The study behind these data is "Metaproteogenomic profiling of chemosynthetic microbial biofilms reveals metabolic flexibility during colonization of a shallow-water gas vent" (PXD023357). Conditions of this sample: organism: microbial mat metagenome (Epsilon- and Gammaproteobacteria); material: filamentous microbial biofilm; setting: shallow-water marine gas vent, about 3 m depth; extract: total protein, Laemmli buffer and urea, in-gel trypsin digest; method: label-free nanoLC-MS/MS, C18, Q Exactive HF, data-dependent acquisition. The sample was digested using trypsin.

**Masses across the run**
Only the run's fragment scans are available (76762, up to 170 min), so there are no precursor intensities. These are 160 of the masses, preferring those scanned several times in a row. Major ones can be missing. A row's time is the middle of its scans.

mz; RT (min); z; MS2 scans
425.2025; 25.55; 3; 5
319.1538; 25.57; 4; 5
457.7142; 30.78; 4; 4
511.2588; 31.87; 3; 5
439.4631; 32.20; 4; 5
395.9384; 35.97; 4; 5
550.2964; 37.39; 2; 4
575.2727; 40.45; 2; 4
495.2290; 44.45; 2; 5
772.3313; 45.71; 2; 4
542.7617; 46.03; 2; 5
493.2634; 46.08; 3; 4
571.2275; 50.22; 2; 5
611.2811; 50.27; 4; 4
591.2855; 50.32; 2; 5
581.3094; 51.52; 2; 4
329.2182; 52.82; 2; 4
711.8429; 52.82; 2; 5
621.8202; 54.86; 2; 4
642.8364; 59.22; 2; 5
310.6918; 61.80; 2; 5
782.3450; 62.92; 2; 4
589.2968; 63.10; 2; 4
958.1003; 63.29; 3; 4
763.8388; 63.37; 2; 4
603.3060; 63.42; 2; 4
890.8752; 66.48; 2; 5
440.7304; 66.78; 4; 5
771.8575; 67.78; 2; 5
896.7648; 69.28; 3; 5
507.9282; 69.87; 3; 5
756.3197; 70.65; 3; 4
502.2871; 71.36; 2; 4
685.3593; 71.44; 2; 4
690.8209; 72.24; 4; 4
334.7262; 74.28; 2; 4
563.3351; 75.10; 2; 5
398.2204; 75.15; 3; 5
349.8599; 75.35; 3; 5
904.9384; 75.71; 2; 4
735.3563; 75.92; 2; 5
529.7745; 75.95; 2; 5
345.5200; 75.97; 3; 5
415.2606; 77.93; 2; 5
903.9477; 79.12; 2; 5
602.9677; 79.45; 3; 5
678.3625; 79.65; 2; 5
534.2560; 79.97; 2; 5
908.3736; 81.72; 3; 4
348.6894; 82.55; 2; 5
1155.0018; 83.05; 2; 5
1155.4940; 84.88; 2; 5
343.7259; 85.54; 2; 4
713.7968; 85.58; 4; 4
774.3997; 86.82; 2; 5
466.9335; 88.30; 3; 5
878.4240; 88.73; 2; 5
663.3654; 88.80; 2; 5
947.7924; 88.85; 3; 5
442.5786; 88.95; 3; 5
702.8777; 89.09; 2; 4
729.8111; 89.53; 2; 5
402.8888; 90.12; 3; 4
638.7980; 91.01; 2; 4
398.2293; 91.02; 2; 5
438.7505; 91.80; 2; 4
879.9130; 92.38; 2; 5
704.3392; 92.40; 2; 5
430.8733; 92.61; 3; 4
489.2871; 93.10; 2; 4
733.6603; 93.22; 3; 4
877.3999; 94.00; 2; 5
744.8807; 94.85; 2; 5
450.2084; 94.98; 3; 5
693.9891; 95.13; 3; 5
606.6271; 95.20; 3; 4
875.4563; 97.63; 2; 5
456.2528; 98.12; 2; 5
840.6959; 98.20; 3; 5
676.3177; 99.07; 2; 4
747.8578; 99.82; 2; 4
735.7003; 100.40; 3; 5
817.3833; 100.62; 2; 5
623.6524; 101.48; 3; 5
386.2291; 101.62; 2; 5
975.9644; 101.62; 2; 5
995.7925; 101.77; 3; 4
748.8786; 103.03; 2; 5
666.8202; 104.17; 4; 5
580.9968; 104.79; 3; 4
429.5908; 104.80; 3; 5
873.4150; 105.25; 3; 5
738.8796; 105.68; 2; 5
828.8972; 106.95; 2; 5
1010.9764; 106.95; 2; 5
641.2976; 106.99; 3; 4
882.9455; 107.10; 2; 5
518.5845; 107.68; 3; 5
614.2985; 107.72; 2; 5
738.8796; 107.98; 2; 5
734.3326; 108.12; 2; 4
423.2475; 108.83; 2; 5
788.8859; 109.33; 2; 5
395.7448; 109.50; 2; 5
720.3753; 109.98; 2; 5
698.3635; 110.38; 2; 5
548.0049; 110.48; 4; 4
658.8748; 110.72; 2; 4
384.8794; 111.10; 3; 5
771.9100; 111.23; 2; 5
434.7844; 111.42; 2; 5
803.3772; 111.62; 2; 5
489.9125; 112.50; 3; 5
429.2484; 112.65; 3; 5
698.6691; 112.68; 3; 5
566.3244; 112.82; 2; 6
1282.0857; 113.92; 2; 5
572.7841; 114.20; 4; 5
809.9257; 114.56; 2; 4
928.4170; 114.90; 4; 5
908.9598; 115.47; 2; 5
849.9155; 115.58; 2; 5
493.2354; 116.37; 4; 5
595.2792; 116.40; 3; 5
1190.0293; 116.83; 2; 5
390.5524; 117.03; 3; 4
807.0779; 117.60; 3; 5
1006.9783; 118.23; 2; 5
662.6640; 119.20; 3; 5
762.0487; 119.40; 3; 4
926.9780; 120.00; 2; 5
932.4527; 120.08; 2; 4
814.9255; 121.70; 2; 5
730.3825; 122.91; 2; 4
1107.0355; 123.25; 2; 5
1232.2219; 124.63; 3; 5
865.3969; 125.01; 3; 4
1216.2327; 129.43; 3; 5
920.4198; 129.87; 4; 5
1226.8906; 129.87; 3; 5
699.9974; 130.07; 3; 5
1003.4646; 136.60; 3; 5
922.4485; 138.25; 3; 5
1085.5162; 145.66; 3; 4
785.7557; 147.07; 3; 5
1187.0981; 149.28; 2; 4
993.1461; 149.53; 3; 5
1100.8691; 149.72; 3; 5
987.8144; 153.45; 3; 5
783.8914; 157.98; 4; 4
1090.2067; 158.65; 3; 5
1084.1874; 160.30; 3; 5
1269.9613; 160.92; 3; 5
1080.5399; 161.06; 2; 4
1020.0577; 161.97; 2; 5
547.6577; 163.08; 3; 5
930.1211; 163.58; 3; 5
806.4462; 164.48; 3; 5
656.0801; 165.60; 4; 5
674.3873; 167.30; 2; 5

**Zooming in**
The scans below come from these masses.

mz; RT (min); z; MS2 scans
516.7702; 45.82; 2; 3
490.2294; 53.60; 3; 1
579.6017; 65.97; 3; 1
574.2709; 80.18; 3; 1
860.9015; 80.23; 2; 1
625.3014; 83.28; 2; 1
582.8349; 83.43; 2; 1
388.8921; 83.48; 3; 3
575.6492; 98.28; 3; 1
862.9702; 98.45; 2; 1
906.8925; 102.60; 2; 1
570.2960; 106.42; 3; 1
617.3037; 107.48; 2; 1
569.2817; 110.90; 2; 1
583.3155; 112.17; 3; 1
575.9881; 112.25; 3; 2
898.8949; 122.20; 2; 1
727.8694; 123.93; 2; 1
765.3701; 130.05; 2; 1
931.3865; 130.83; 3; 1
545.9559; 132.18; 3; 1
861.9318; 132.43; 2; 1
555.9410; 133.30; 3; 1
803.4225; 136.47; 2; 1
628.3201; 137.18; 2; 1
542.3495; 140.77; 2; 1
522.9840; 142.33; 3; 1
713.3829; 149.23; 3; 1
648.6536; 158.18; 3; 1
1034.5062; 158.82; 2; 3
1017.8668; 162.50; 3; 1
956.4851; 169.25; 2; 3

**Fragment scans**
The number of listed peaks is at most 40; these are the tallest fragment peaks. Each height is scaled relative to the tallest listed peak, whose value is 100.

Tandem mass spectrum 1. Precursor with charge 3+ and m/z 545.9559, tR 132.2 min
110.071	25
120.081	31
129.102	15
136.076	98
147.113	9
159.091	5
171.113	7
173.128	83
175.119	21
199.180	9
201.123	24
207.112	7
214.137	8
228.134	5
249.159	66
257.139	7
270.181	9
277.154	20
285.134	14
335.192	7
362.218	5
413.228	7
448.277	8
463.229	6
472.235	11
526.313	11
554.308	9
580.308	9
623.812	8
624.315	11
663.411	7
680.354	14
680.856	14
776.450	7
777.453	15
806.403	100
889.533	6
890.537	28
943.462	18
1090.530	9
Fragment annotation: 175.119: y1 +R; 580.308: y4 +YIE; 806.403: y6 +PE; 943.462: y7 +H; 472.235: y7^2; 1090.530: y8 +F; 623.812: y10^2 +GV; 680.354: y11^2 +L; 277.154: b2 +YL; 463.229: y7-H2O^2; 249.159: a2; 171.113: int LG; 257.139: int FH-CO; 270.181: int LGV; 285.134: int FH; 110.071: immonium H; 120.081: immonium F; 136.076: immonium Y; 624.315: y10^2+i; 680.856: y11^2+i
Peptide matches:
* YLLGVFHPEYIER (confidence 99%)

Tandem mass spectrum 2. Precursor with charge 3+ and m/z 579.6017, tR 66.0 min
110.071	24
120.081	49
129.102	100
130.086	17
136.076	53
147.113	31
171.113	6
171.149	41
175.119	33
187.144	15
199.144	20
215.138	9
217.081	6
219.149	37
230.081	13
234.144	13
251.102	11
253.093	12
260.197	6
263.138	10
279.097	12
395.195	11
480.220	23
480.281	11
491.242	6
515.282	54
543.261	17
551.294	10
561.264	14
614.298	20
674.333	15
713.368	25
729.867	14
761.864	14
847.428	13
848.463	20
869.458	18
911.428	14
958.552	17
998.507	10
Fragment annotation: 175.119: y1 +R; 543.261: y5; 614.298: y6 +A; 713.368: y7 +V; 869.458: y9 +GV; 998.507: y10 +E; 279.097: b2 +YD; 491.242: y10-NH3^2; 251.102: a2; 110.071: immonium H; 136.076: immonium Y
Peptide matches:
* YDAM(+15.99)IEEGVVAGHSSR (confidence 90%)

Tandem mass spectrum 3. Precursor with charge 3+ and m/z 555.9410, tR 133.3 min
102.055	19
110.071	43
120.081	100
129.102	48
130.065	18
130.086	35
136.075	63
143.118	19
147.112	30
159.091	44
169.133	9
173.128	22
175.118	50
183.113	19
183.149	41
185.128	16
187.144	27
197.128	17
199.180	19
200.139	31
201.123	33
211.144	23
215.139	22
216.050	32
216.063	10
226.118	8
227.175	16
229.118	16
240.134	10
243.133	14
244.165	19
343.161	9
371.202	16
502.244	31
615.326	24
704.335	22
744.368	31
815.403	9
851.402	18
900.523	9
Fragment annotation: none made
Peptide matches: no peptide assigned

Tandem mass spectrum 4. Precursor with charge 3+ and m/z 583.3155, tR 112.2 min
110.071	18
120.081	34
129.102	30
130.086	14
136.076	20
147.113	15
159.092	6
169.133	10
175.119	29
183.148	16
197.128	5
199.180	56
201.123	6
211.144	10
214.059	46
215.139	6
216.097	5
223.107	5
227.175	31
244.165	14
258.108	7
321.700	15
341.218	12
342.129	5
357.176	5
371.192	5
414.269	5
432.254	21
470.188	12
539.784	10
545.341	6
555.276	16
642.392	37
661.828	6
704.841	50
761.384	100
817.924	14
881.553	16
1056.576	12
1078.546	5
Fragment annotation: 175.119: y1 +R; 432.254: y4 +GSI; 545.341: y5 +I; 642.392: y6 +P; 321.700: y6^2; 1056.576: y12; 704.841: y16^2; 761.384: y17^2 +I; 817.924: y18^2 +I; 227.175: b2 +II; 199.180: a2; 183.148: int PI-CO; 201.123: int IS; 211.144: int PI; 216.097: int SGA
Peptide matches:
* IIISGADGGTGAAPIGSIR with a sodium ion in place of a proton (+21.982 Da); the site is not settled (confidence 40%)

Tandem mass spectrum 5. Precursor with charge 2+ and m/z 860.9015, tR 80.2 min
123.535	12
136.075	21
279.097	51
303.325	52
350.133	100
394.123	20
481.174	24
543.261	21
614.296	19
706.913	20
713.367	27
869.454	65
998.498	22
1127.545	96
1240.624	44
Relative to scan 2, this peptide measures about 15.99 Da lighter. The peaks in common include that scan's b2, y5, y6, y7, y9 and y10.
Fragment annotation: 543.261: y5; 614.296: y6 +A; 713.367: y7 +V; 869.454: y9 +GV; 998.498: y10 +E; 1127.545: y11 +E; 1240.624: y12 +I; 279.097: b2 +YD; 350.133: b3 +A; 481.174: b4 +M; 136.075: immonium Y
Peptide matches:
* YDAMIEEGVVAGHSSR (confidence 99%)

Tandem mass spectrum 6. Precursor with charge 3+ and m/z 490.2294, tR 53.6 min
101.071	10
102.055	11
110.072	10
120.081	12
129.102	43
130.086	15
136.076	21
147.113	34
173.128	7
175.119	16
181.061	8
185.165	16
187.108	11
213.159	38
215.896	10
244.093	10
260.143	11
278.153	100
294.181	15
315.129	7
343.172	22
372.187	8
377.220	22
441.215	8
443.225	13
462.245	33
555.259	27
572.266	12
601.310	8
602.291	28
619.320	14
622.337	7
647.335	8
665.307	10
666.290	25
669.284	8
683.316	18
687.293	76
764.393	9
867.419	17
Fragment annotation: 147.113: y1 +K; 294.181: y2 +F; 441.215: y3 +M(+15.99); 555.259: y4 +N; 683.316: y5 +Q; 372.187: b3 +KNE; 443.225: b4 +A; 572.266: b5 +E; 687.293: b6 +D; 129.102: y1-H2O; 130.086: y1-NH3; 377.220: y3-CH4SO; 619.320: y5-CH4SO; 666.290: y5-NH3; 669.284: b6-H2O; 315.129: int NEA; 101.071: immonium Q; 102.055: immonium E; 120.081: immonium F
Peptide matches:
* KNEAEDVQNM(+15.99)FK (confidence 99%)

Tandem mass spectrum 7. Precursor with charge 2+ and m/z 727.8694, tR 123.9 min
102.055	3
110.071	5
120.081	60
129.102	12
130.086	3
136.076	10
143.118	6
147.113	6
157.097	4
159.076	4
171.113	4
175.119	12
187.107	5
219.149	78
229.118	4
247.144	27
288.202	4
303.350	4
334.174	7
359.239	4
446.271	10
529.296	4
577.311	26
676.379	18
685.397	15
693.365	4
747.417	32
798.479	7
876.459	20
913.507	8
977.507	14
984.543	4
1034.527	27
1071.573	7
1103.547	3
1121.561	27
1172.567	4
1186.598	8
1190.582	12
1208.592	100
Fragment annotation: 175.119: y1 +R; 288.202: y2 +I; 359.239: y3 +A; 446.271: y4 +S; 577.311: y5 +M; 676.379: y6 +V; 747.417: y7 +A; 876.459: y8 +E; 977.507: y9 +T; 1034.527: y10 +G; 1121.561: y11 +S; 1208.592: y12 +S; 247.144: b2 +FV; 334.174: b3 +S; 1103.547: y11-H2O; 1190.582: y12-H2O; 219.149: a2; 143.118: int AV-CO; 159.076: int GT; 171.113: int AV; 187.107: int VS; 102.055: immonium E; 120.081: immonium F
Peptide matches:
* FVSSGTEAVMSAIR (confidence 99%)

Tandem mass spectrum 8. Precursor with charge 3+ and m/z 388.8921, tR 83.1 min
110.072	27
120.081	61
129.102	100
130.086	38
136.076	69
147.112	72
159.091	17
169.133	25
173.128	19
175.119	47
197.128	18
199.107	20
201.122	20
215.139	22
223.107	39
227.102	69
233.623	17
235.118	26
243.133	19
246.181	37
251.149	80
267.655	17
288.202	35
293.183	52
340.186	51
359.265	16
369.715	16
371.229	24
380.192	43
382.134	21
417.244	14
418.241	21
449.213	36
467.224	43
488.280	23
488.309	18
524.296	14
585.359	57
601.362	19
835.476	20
Fragment annotation: 147.112: y1 +K; 246.181: y2 +V; 359.265: y3 +I; 488.309: y4 +E; 585.359: y5 +P; 293.183: y5^2; 251.149: b2 +LH; 380.192: b3 +E; 467.224: b4 +S; 129.102: y1-H2O; 130.086: y1-NH3; 449.213: b4-H2O; 340.186: int IPE; 110.072: immonium H
Peptide matches:
* LHESIPEIVK (confidence 99%)

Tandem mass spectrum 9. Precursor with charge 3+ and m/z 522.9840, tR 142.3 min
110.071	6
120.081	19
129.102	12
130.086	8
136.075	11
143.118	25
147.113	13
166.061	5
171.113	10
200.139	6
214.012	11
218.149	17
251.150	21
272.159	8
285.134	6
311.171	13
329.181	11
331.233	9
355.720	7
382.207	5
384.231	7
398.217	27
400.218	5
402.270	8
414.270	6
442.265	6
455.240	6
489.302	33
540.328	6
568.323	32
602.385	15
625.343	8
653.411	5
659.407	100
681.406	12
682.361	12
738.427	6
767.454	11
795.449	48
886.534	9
Fragment annotation: 147.113: y1 +K; 218.149: y2 +A; 331.233: y3 +L; 402.270: y4 +A; 489.302: y5 +S; 602.385: y6 +L; 659.407: y7 +G; 886.534: y10 +GGI; 251.150: b2 +IH; 398.217: b3 +F; 568.323: b5 +IG; 681.406: b6 +I; 738.427: b7 +G; 795.449: b8 +G; 129.102: y1-H2O; 130.086: y1-NH3; 200.139: y2-H2O; 540.328: a5; 653.411: a6; 767.454: a8; 143.118: int IG-CO; 171.113: int IG; 272.159: int LSA; 285.134: int HF; 329.181: int GLSA; 455.240: int HFIG; 110.071: immonium H; 120.081: immonium F
Peptide matches:
* IHFIGIGGIGLSALAK (confidence 99%)

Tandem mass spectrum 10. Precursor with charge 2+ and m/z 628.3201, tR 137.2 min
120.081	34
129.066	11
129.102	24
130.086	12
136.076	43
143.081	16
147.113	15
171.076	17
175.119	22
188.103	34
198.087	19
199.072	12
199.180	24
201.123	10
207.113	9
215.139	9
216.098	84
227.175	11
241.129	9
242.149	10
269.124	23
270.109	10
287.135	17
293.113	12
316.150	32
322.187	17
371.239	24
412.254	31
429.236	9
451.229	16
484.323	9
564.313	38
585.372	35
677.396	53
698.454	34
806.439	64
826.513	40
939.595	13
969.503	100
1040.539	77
Fragment annotation: 322.187: y2 +RF; 451.229: y3 +E; 564.313: y4 +L; 677.396: y5 +I; 806.439: y6 +E; 969.503: y7 +Y; 1040.539: y8 +A; 216.098: b2 +NT; 287.135: b3 +A; 198.087: b2-H2O; 199.072: b2-NH3; 269.124: b3-H2O; 270.109: b3-NH3; 188.103: a2; 199.180: int IL-CO; 227.175: int IL; 293.113: int YE; 120.081: immonium F; 136.076: immonium Y
Peptide matches:
* NTAYEILERF (confidence 99%)

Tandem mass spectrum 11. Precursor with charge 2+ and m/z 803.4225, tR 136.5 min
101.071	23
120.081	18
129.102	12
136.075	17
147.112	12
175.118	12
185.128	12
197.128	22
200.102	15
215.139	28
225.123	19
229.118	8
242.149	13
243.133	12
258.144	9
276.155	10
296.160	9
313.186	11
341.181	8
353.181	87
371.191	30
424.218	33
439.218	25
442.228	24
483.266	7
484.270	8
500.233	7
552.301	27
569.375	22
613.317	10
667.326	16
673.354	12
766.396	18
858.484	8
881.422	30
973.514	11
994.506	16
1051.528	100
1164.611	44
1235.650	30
Fragment annotation: 147.112: y1 +K; 276.155: y2 +E; 439.218: y3 +Y; 552.301: y4 +L; 667.326: y5 +D; 766.396: y6 +V; 881.422: y7 +D; 994.506: y8 +L; 1051.528: y9 +G; 1164.611: y10 +L; 1235.650: y11 +A; 243.133: b2 +EL; 371.191: b3 +Q; 442.228: b4 +A; 129.102: y1-H2O; 258.144: y2-H2O; 673.354: y12-H2O^2; 225.123: b2-H2O; 353.181: b3-H2O; 424.218: b4-H2O; 215.139: a2; 185.128: int AL; 200.102: int QA; 229.118: int LD; 242.149: int LQ; 313.186: int LQA; 101.071: immonium Q; 136.075: immonium Y
Peptide matches:
* ELQALGLDVDLYEK (confidence 99%)

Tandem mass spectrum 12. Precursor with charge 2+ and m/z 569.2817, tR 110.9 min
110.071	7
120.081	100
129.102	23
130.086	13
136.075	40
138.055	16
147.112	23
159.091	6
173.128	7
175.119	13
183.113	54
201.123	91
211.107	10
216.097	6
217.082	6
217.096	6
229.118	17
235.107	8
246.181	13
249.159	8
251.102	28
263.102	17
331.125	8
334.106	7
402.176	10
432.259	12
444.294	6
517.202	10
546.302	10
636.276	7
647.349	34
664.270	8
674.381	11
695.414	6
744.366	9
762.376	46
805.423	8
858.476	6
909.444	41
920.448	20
Fragment annotation: 147.112: y1 +K; 246.181: y2 +V; 432.259: y3 +W; 546.302: y4 +N; 647.349: y5 +T; 762.376: y6 +D; 909.444: y7 +F; 229.118: b2 +EV; 129.102: y1-H2O; 130.086: y1-NH3; 744.366: y6-H2O; 211.107: b2-H2O; 201.123: a2; 216.097: int TN; 217.082: int DT; 235.107: int FD-CO; 263.102: int FD; 331.125: int DTN; 402.176: int TNW; 517.202: int DTNW; 120.081: immonium F; 159.091: immonium W
Peptide matches:
* EVFDTNWVK (confidence 99%)

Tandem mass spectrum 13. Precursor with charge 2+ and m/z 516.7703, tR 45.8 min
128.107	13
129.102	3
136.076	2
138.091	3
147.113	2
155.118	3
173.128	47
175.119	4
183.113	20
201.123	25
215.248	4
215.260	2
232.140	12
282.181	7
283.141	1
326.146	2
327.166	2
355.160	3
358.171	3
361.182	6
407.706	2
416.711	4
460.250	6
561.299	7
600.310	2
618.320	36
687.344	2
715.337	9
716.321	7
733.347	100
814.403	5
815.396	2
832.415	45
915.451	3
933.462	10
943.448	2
Fragment annotation: 175.119: y1 +R; 232.140: y2 +G; 361.182: y3 +E; 460.250: y4 +V; 561.299: y5 +T; 618.320: y6 +G; 733.347: y7 +N(+0.98); 832.415: y8 +V; 416.711: y8^2; 933.462: y9 +T; 201.123: b2 +VT; 600.310: y6-H2O; 715.337: y7-H2O; 716.321: y7-NH3; 358.171: y7-H2O^2; 814.403: y8-H2O; 815.396: y8-NH3; 407.706: y8-H2O^2; 915.451: y9-H2O; 183.113: b2-H2O; 282.181: b3-H2O; 173.128: a2
Peptide matches:
* VTVN(+0.98)GTVEGR (confidence 99%)

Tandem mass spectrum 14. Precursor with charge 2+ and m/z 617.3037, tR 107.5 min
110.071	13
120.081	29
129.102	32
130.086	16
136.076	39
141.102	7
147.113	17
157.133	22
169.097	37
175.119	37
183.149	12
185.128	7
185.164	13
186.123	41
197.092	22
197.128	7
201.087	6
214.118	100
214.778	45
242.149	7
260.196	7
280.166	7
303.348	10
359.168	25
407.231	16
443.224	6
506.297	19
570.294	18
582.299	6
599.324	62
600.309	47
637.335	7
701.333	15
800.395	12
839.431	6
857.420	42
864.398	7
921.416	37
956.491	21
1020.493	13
Fragment annotation: 147.113: y1 +K; 260.196: y2 +L; 407.231: y3 +M(+15.99); 570.294: y4 +Y; 701.333: y5 +M; 864.398: y6 +Y; 921.416: y7 +G; 1020.493: y8 +V; 214.118: b2 +VN; 129.102: y1-H2O; 130.086: y1-NH3; 506.297: y4-CH4SO; 637.335: y5-CH4SO; 800.395: y6-CH4SO; 857.420: y7-CH4SO; 956.491: y8-CH4SO; 197.092: b2-NH3; 186.123: a2; 136.076: immonium Y
Peptide matches:
* VNVGYMYM(+15.99)LK (confidence 50%)
* VNVGYMYM(+15.99)IK (confidence 50%)
These differ only by I and L, which have the same mass.

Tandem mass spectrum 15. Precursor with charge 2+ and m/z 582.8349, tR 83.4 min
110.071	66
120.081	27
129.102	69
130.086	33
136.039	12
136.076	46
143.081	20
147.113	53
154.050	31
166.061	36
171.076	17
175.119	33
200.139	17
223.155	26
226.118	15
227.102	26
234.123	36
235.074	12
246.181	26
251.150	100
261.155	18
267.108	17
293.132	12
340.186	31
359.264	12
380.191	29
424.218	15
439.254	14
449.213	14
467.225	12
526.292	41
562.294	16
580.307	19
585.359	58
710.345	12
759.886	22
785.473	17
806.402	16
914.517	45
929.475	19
Same neutral mass as scan 8, in a different charge state and at about the same time. The peaks in common include that scan's b2, b3, b4, y1, y2, y3 and y5.
Fragment annotation: 147.113: y1 +K; 246.181: y2 +V; 359.264: y3 +I; 585.359: y5 +PE; 785.473: y7 +SI; 914.517: y8 +E; 526.292: y9^2 +H; 251.150: b2 +LH; 380.191: b3 +E; 467.225: b4 +S; 580.307: b5 +I; 806.402: b7 +PE; 129.102: y1-H2O; 130.086: y1-NH3; 449.213: b4-H2O; 562.294: b5-H2O; 223.155: a2; 227.102: int PE; 267.108: int HE; 340.186: int IPE; 439.254: int PEIV; 110.071: immonium H
Peptide matches:
* LHESIPEIVK (confidence 99%)

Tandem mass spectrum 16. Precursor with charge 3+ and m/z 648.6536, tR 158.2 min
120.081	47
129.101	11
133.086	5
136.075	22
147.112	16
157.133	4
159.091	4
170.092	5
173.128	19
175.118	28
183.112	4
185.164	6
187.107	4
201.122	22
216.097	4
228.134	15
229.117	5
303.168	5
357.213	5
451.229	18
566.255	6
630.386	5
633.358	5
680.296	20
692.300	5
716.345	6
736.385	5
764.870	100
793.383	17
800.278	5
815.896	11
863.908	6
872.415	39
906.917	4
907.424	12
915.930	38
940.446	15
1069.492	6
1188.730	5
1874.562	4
Fragment annotation: 175.118: y1 +R; 451.229: y3 +FE; 566.255: y4 +D; 680.296: y5 +N; 793.383: y6 +L; 940.446: y7 +F; 716.345: y12^2; 764.870: y13^2 +P; 872.415: y15^2 +NT; 915.930: y16^2 +S; 201.122: b2 +LS; 863.908: y15-NH3^2; 907.424: y16-NH3^2; 183.112: b2-H2O; 173.128: a2; 216.097: int NT; 228.134: int LN; 120.081: immonium F
Peptide matches:
* LSNTPGALVEFLNDFER with a sodium ion in place of a proton (+21.982 Da); the site is not settled (confidence 90%)

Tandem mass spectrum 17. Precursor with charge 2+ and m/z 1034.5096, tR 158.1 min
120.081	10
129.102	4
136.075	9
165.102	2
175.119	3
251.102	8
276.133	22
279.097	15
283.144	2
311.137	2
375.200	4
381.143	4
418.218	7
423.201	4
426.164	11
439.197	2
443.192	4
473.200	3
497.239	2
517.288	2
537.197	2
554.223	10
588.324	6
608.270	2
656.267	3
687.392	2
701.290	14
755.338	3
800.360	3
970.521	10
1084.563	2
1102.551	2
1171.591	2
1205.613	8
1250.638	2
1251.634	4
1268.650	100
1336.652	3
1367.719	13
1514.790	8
Fragment annotation: 175.119: y1 +R; 418.218: y3 +GW; 517.288: y4 +V; 588.324: y5 +A; 687.392: y6 +V; 970.521: y8 +PW; 1084.563: y9 +N; 1171.591: y10 +S; 1268.650: y11 +P; 1367.719: y12 +V; 1514.790: y13 +F; 279.097: b2 +DY; 426.164: b3 +F; 554.223: b4 +Q; 701.290: b5 +F; 800.360: b6 +V; 1250.638: y11-H2O; 1251.634: y11-NH3; 537.197: b4-NH3; 251.102: a2; 276.133: int FQ; 283.144: int YF-CO; 311.137: int YF; 375.200: int QFV; 423.201: int FQF; 439.197: int YFQ; 120.081: immonium F; 136.075: immonium Y
Peptide matches:
* DYFQFVPSNPWVAVGWR (confidence 99%)

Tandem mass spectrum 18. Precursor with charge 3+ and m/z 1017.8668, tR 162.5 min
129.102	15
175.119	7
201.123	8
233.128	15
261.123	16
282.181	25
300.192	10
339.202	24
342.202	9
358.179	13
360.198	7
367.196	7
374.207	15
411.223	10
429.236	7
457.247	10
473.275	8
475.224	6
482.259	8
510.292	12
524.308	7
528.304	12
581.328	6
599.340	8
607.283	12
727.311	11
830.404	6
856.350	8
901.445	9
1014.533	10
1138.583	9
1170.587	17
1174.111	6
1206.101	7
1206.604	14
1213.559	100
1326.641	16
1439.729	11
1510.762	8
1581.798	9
Fragment annotation: 175.119: y1 +R; 360.198: y3 +AN; 475.224: y4 +D; 727.311: y6 +HD; 856.350: y7 +E; 1213.559: y10 +PFL; 607.283: y10^2; 1326.641: y11 +I; 1439.729: y12 +L; 1510.762: y13 +A; 1581.798: y14 +A; 201.123: b2 +VT; 524.308: b5-H2O; 342.202: int LID; 429.236: int IDIS
Peptide matches:
* VTLIDISPLMVSGAAAALIPFLEHDDANR at M+2 (confidence 50%)
* VTLIDIAPLMVSGSAAALIPFLEHDDANR at M+2 (confidence 40%)
The fragments do not clearly separate these candidates.

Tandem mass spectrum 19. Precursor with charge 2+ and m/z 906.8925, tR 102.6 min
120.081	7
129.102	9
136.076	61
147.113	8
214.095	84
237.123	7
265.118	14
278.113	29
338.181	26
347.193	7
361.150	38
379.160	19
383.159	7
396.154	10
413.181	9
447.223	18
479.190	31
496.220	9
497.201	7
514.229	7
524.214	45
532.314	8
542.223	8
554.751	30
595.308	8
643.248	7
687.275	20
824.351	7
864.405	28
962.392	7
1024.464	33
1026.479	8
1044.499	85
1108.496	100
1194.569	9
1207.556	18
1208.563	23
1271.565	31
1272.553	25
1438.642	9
Fragment annotation: 147.113: y1 +K; 595.308: y5; 864.405: y8 +GPD; 1108.496: y10 +PM(+15.99); 554.751: y10^2; 1271.565: y11 +Y; 278.113: b3 +GGY; 379.160: b4 +T; 542.223: b5 +Y; 129.102: y1-H2O; 1044.499: y10-CH4SO; 1207.556: y11-CH4SO; 361.150: b4-H2O; 524.214: b5-H2O; 687.275: b6-H2O; 514.229: a5; 237.123: int YT-CO; 265.118: int YT; 120.081: immonium F; 136.076: immonium Y; 1208.563: y11-CH4SO+i
Peptide matches:
* GGYTYYPM(+15.99)GPDEFTAK (confidence 90%)

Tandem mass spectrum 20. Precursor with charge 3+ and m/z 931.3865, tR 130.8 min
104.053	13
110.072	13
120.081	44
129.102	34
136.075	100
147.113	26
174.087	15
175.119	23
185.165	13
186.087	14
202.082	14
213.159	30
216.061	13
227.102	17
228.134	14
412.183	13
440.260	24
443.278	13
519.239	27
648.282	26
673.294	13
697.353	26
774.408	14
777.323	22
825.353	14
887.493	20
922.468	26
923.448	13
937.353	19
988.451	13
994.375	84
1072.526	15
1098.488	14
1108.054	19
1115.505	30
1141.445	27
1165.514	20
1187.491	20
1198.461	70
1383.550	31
Fragment annotation: none made
Peptide matches: no reliable match

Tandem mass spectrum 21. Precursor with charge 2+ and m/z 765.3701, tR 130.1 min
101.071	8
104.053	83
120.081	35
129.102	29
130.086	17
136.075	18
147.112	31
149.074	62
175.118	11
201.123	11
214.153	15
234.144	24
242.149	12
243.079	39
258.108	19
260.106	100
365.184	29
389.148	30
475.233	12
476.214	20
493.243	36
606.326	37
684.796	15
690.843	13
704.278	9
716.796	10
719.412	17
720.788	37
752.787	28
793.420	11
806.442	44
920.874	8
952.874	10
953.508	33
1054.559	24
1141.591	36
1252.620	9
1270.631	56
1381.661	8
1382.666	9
Fragment annotation: 147.112: y1 +K; 234.144: y2 +S; 365.184: y3 +M; 493.243: y4 +Q; 606.326: y5 +L; 719.412: y6 +L; 806.442: y7 +S; 953.508: y8 +F; 1054.559: y9 +T; 1141.591: y10 +S; 1270.631: y11 +E; 260.106: b2 +MQ; 389.148: b3 +E; 129.102: y1-H2O; 130.086: y1-NH3; 475.233: y4-H2O; 476.214: y4-NH3; 1252.620: y11-H2O; 1381.661: y12-NH3; 690.843: y12-H2O^2; 243.079: b2-NH3; 201.123: int SL; 214.153: int LQ-CO; 242.149: int LQ; 258.108: int QE; 101.071: immonium Q; 104.053: immonium M; 120.081: immonium F; 1382.666: y12-NH3+i
Peptide matches:
* MQESTFSLLQMSK (confidence 99%)

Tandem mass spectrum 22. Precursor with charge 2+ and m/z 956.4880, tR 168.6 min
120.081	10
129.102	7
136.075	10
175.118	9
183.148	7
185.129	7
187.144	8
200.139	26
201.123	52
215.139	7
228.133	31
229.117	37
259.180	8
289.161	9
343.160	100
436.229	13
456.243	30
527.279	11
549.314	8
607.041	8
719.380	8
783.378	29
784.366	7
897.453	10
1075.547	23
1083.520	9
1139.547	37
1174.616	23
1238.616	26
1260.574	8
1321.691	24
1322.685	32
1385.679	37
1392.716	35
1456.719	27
Fragment annotation: 175.118: y1 +R; 289.161: y2 +N; 436.229: y3 +F; 549.314: y4 +I; 783.378: y6 +SM(+15.99); 1139.547: y9 +NEL; 1238.616: y10 +V; 1385.679: y11 +F; 1456.719: y12 +A; 229.117: b2 +DI; 343.160: b3 +N; 456.243: b4 +I; 527.279: b5 +A; 719.380: y6-CH4SO; 1075.547: y9-CH4SO; 1174.616: y10-CH4SO; 1321.691: y11-CH4SO; 1392.716: y12-CH4SO; 201.123: a2; 185.129: int IA; 200.139: int IN-CO; 228.133: int IN; 120.081: immonium F; 1322.685: y11-CH4SO+i
Peptide matches:
* DINIAFVNELSM(+15.99)IFNR (confidence 99%)

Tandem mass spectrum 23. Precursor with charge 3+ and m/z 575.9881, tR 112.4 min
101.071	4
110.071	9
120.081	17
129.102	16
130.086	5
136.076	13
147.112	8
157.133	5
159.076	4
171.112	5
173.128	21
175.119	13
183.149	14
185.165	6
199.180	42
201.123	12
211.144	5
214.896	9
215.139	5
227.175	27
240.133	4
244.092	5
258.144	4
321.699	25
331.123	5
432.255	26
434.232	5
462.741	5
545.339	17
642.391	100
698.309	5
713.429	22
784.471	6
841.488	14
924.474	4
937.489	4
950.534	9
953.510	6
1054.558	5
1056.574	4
Fragment annotation: 175.119: y1 +R; 432.255: y4 +GSI; 545.339: y5 +I; 642.391: y6 +P; 321.699: y6^2; 713.429: y7 +A; 784.471: y8 +A; 841.488: y9 +G; 1056.574: y12 +GGT; 227.175: b2 +II; 924.474: b11-H2O; 199.180: a2; 159.076: int GT; 171.112: int IG; 173.128: int IS-CO; 183.149: int PI-CO; 201.123: int IS; 211.144: int PI; 240.133: int AAP; 244.092: int GAD; 258.144: int ISG; 331.123: int SGAD
Peptide matches:
* IIISGADGGTGAAPIGSIR (confidence 99%)

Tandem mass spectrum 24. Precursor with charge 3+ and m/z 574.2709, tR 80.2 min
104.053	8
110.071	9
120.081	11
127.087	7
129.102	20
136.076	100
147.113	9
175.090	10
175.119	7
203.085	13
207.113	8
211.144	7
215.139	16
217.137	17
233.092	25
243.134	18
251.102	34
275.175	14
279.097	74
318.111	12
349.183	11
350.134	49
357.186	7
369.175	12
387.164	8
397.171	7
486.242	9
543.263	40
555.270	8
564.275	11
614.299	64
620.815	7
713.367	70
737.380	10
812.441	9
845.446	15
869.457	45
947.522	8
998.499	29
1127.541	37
The same neutral mass as scan 5, in a different charge state and at about the same time. The peaks in common include that scan's b2, b3, y5, y6, y7, y9, y10 and y11.
Fragment annotation: 175.119: y1 +R; 349.183: y3 +SS; 486.242: y4 +H; 543.263: y5 +G; 614.299: y6 +A; 713.367: y7 +V; 357.186: y7^2; 812.441: y8 +V; 869.457: y9 +G; 998.499: y10 +E; 1127.541: y11 +E; 564.275: y11^2; 620.815: y12^2 +I; 279.097: b2 +YD; 350.134: b3 +A; 555.270: y11-H2O^2; 251.102: a2; 175.090: int AM-CO; 203.085: int AM; 215.139: int IE-CO; 243.134: int IE; 318.111: int DAM; 104.053: immonium M; 110.071: immonium H; 136.076: immonium Y
Peptide matches:
* YDAMIEEGVVAGHSSR (confidence 99%)

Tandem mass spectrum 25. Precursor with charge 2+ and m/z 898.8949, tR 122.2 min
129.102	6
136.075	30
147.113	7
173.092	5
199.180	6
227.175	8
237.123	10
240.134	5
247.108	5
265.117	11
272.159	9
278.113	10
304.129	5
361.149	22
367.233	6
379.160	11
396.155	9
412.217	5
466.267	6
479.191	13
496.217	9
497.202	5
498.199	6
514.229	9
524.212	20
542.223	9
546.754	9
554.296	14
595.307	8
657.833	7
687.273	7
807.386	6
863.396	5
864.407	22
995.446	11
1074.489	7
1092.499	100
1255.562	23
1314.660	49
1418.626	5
Against scan 19, this peptide measures about 16.00 Da lighter. Recurring here: that scan's b3, b4, b5, y1, y5 and y8. Moved by the same mass, divided by the ion's charge: that scan's y10 to 1092.499, y10^2 to 546.754, y11 to 1255.562.
Fragment annotation: 147.113: y1 +K; 466.267: y4 +FTA; 595.307: y5 +E; 807.386: y7 +PD; 864.407: y8 +G; 995.446: y9 +M; 1092.499: y10 +P; 546.754: y10^2; 1255.562: y11 +Y; 1418.626: y12 +Y; 278.113: b3 +GGY; 379.160: b4 +T; 542.223: b5 +Y; 129.102: y1-H2O; 1074.489: y10-H2O; 361.149: b4-H2O; 524.212: b5-H2O; 687.273: b6-H2O; 514.229: a5; 173.092: int TA; 237.123: int YT-CO; 247.108: int YT-H2O; 265.117: int YT; 498.199: int PMGPD; 136.075: immonium Y
Peptide matches:
* GGYTYYPMGPDEFTAK (confidence 99%)

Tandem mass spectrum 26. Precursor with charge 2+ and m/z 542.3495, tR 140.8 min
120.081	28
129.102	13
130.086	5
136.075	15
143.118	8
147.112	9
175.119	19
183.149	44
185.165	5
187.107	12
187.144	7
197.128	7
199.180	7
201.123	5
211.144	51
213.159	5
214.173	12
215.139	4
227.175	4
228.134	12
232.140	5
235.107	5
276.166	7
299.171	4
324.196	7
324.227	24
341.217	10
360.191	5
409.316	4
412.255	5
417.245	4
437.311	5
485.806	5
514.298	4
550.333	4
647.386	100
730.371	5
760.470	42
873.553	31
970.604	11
Fragment annotation: 175.119: y1 +R; 550.333: y4 +VYI; 647.386: y5 +P; 324.196: y5^2; 760.470: y6 +L; 873.553: y7 +I; 970.604: y8 +P; 485.806: y8^2; 211.144: b2 +LP; 324.227: b3 +I; 437.311: b4 +L; 183.149: a2; 409.316: a4; 197.128: int PV; 199.180: int IL-CO; 227.175: int IL; 360.191: int PVY; 136.075: immonium Y
Peptide matches:
* LPILPVYIR (confidence 99%)

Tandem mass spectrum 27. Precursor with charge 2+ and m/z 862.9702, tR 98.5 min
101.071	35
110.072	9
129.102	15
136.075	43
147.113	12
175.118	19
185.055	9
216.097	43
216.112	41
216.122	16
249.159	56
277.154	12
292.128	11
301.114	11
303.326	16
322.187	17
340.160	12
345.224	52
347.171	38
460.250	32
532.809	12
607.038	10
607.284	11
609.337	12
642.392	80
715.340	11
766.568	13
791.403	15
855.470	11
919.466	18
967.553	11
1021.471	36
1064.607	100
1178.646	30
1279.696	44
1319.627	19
Fragment annotation: 147.113: y1 +K; 642.392: y5; 967.553: y8 +PID; 1064.607: y9 +P; 532.809: y9^2; 1178.646: y10 +N; 1279.696: y11 +T; 347.171: b3 +FAQ; 129.102: y1-H2O; 101.071: immonium Q
Peptide matches:
* FAQVTNPPIDPIREK (confidence 99%)

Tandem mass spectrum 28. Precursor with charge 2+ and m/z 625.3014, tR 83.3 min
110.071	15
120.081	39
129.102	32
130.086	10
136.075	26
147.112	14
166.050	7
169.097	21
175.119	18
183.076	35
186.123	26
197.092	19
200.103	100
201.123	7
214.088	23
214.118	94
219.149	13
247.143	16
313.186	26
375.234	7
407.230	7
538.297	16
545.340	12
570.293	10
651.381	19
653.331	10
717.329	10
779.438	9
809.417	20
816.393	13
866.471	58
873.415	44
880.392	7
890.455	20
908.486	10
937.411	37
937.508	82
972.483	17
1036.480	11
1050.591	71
Fragment annotation: 147.112: y1 +K; 407.230: y3 +M(+15.99)L; 570.293: y4 +Y; 717.329: y5 +M(+15.99); 880.392: y6 +Y; 937.411: y7 +G; 1036.480: y8 +V; 214.118: b2 +VN; 313.186: b3 +V; 129.102: y1-H2O; 130.086: y1-NH3; 653.331: y5-CH4SO; 816.393: y6-CH4SO; 873.415: y7-CH4SO; 972.483: y8-CH4SO; 197.092: b2-NH3; 186.123: a2; 136.075: immonium Y
Peptide matches:
* VNVGYM(+15.99)YM(+15.99)LK (confidence 50%)
* VNVGYM(+15.99)YM(+15.99)IK (confidence 50%)
These differ only by I and L, which have the same mass.

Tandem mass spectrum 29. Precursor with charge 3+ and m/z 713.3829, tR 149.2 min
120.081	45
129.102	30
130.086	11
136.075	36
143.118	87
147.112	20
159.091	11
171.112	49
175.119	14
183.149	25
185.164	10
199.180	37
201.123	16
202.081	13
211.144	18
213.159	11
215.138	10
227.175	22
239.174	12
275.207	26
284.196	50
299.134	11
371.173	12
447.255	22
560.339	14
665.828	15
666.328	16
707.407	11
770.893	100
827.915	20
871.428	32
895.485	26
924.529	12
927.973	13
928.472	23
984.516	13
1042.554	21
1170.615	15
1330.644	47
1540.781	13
Fragment annotation: 147.112: y1 +K; 275.207: y2 +K; 447.255: y4 +GD; 560.339: y5 +I; 707.407: y6 +F; 895.485: y8 +ST; 1042.554: y9 +F; 1170.615: y10 +Q; 1330.644: y11 +C(+57.02); 665.828: y11^2; 1540.781: y13 +PI; 770.893: y13^2; 827.915: y14^2 +N; 871.428: y15^2 +S; 927.973: y16^2 +L; 984.516: y17^2 +L; 171.112: b2 +GI; 284.196: b3 +L; 129.102: y1-H2O; 130.086: y1-NH3; 143.118: a2; 183.149: int PI-CO; 199.180: int IL-CO; 201.123: int LS; 202.081: int SN; 211.144: int PI; 227.175: int IL; 299.134: int SNP; 371.173: int PIC(+57.02); 120.081: immonium F; 666.328: y11^2+i; 928.472: y16^2+i
Peptide matches:
* GILLSNPIC(+57.02)QFSTFIGDKK (confidence 99%)

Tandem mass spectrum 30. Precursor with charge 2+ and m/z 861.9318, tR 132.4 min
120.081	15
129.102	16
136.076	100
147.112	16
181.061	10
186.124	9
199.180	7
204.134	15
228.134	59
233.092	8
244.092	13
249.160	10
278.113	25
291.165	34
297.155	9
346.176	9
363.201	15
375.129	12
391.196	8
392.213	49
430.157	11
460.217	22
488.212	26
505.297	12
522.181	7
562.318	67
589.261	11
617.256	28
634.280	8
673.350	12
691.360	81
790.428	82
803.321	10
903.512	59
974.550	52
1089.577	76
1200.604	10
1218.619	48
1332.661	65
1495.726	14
Fragment annotation: 147.112: y1 +K; 204.134: y2 +G; 291.165: y3 +S; 790.428: y8; 903.512: y9 +L; 974.550: y10 +A; 1089.577: y11 +D; 1218.619: y12 +E; 1332.661: y13 +N; 1495.726: y14 +Y; 228.134: b3 +GGL; 391.196: b4 +Y; 634.280: b6 +NE; 129.102: y1-H2O; 186.124: y2-H2O; 1200.604: y12-H2O; 488.212: b5-NH3; 617.256: b6-NH3; 803.321: b8-NH3; 363.201: a4; 244.092: int NE; 278.113: int YN; 430.157: int NEDA; 522.181: int YNED; 136.076: immonium Y
Peptide matches:
* GGLYNEDALLEGLSSGK (confidence 99%)

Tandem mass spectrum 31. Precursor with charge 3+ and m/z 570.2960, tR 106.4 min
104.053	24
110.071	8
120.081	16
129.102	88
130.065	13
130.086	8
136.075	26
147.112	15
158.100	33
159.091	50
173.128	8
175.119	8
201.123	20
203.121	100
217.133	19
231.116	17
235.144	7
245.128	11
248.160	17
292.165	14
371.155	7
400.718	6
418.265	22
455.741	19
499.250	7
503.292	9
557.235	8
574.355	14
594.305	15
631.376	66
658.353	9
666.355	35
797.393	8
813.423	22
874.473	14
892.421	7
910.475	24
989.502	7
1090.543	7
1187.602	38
Fragment annotation: 147.112: y1 +K; 248.160: y2 +T; 418.265: y4 +GL; 574.355: y6 +GV; 631.376: y7 +G; 874.473: y9 +GW; 989.502: y10 +D; 1090.543: y11 +T; 1187.602: y12 +P; 594.305: y12^2; 658.353: y13^2 +K; 231.116: b2 +MV; 892.421: b8; 129.102: y1-H2O; 130.086: y1-NH3; 201.123: y4-NH3^2; 400.718: y8-NH3^2; 203.121: a2; 292.165: int YK; 371.155: int PTDG; 557.235: int PTDGW; 104.053: immonium M; 136.075: immonium Y; 159.091: immonium W
Peptide matches:
* MVYKPTDGWGGVGLTK (confidence 99%)

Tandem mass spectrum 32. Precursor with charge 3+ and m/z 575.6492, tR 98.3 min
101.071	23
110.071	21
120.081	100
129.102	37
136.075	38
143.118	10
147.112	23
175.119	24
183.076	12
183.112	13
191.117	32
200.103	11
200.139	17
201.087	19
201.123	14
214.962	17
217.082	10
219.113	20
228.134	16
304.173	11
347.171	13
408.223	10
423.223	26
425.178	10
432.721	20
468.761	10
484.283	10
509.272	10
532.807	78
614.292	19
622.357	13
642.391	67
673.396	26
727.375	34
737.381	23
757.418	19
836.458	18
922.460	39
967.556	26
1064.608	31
Same neutral mass as scan 27, at another charge and at about the same time. Shared peaks include that scan's b3, y1, y5, y8, y9 and y9^2.
Fragment annotation: 147.112: y1 +K; 642.391: y5; 757.418: y6 +D; 967.556: y8 +PI; 484.283: y8^2; 1064.608: y9 +P; 532.807: y9^2; 219.113: b2 +FA; 347.171: b3 +Q; 129.102: y1-H2O; 191.117: a2; 183.112: int VT-H2O; 200.103: int AQ; 200.139: int QV-CO; 201.123: int VT; 228.134: int QV; 423.223: int PPID; 101.071: immonium Q; 120.081: immonium F
Peptide matches:
* FAQVTNPPIDPIREK (confidence 99%)

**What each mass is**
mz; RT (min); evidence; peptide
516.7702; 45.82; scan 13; VTVN(+0.98)GTVEGR
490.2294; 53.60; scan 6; KNEAEDVQNM(+15.99)FK
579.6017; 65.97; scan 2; YDAM(+15.99)IEEGVVAGHSSR
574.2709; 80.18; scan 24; YDAMIEEGVVAGHSSR
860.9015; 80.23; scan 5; YDAMIEEGVVAGHSSR
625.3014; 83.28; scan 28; VNVGYM(+15.99)YM(+15.99)LK (I or L uncertain)
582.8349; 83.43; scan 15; LHESIPEIVK
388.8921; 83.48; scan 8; LHESIPEIVK
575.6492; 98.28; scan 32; FAQVTNPPIDPIREK
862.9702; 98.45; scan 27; FAQVTNPPIDPIREK
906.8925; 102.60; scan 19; GGYTYYPM(+15.99)GPDEFTAK
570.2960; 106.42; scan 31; MVYKPTDGWGGVGLTK
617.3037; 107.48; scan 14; VNVGYMYM(+15.99)LK (I or L uncertain)
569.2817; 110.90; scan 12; EVFDTNWVK
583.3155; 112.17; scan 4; IIISGADGGTGAAPIGSIR plus a sodium ion in place of a proton (+21.982 Da), site not determined (only a guess)
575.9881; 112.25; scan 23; IIISGADGGTGAAPIGSIR
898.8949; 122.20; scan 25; GGYTYYPMGPDEFTAK
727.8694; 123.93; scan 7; FVSSGTEAVMSAIR
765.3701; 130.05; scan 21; MQESTFSLLQMSK
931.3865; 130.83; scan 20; unassigned
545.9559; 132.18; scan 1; YLLGVFHPEYIER
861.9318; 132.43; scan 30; GGLYNEDALLEGLSSGK
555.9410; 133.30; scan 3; unassigned
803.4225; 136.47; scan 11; ELQALGLDVDLYEK
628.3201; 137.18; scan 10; NTAYEILERF
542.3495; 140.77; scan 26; LPILPVYIR
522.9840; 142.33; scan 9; IHFIGIGGIGLSALAK
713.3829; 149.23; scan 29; GILLSNPIC(+57.02)QFSTFIGDKK
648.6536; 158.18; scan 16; LSNTPGALVEFLNDFER, carrying a sodium ion in place of a proton (+21.982 Da) at an undetermined site
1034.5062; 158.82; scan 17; DYFQFVPSNPWVAVGWR
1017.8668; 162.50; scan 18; VTLIDISPLMVSGAAAALIPFLEHDDANR at M+2 (uncertain)
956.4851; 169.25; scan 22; DINIAFVNELSM(+15.99)IFNR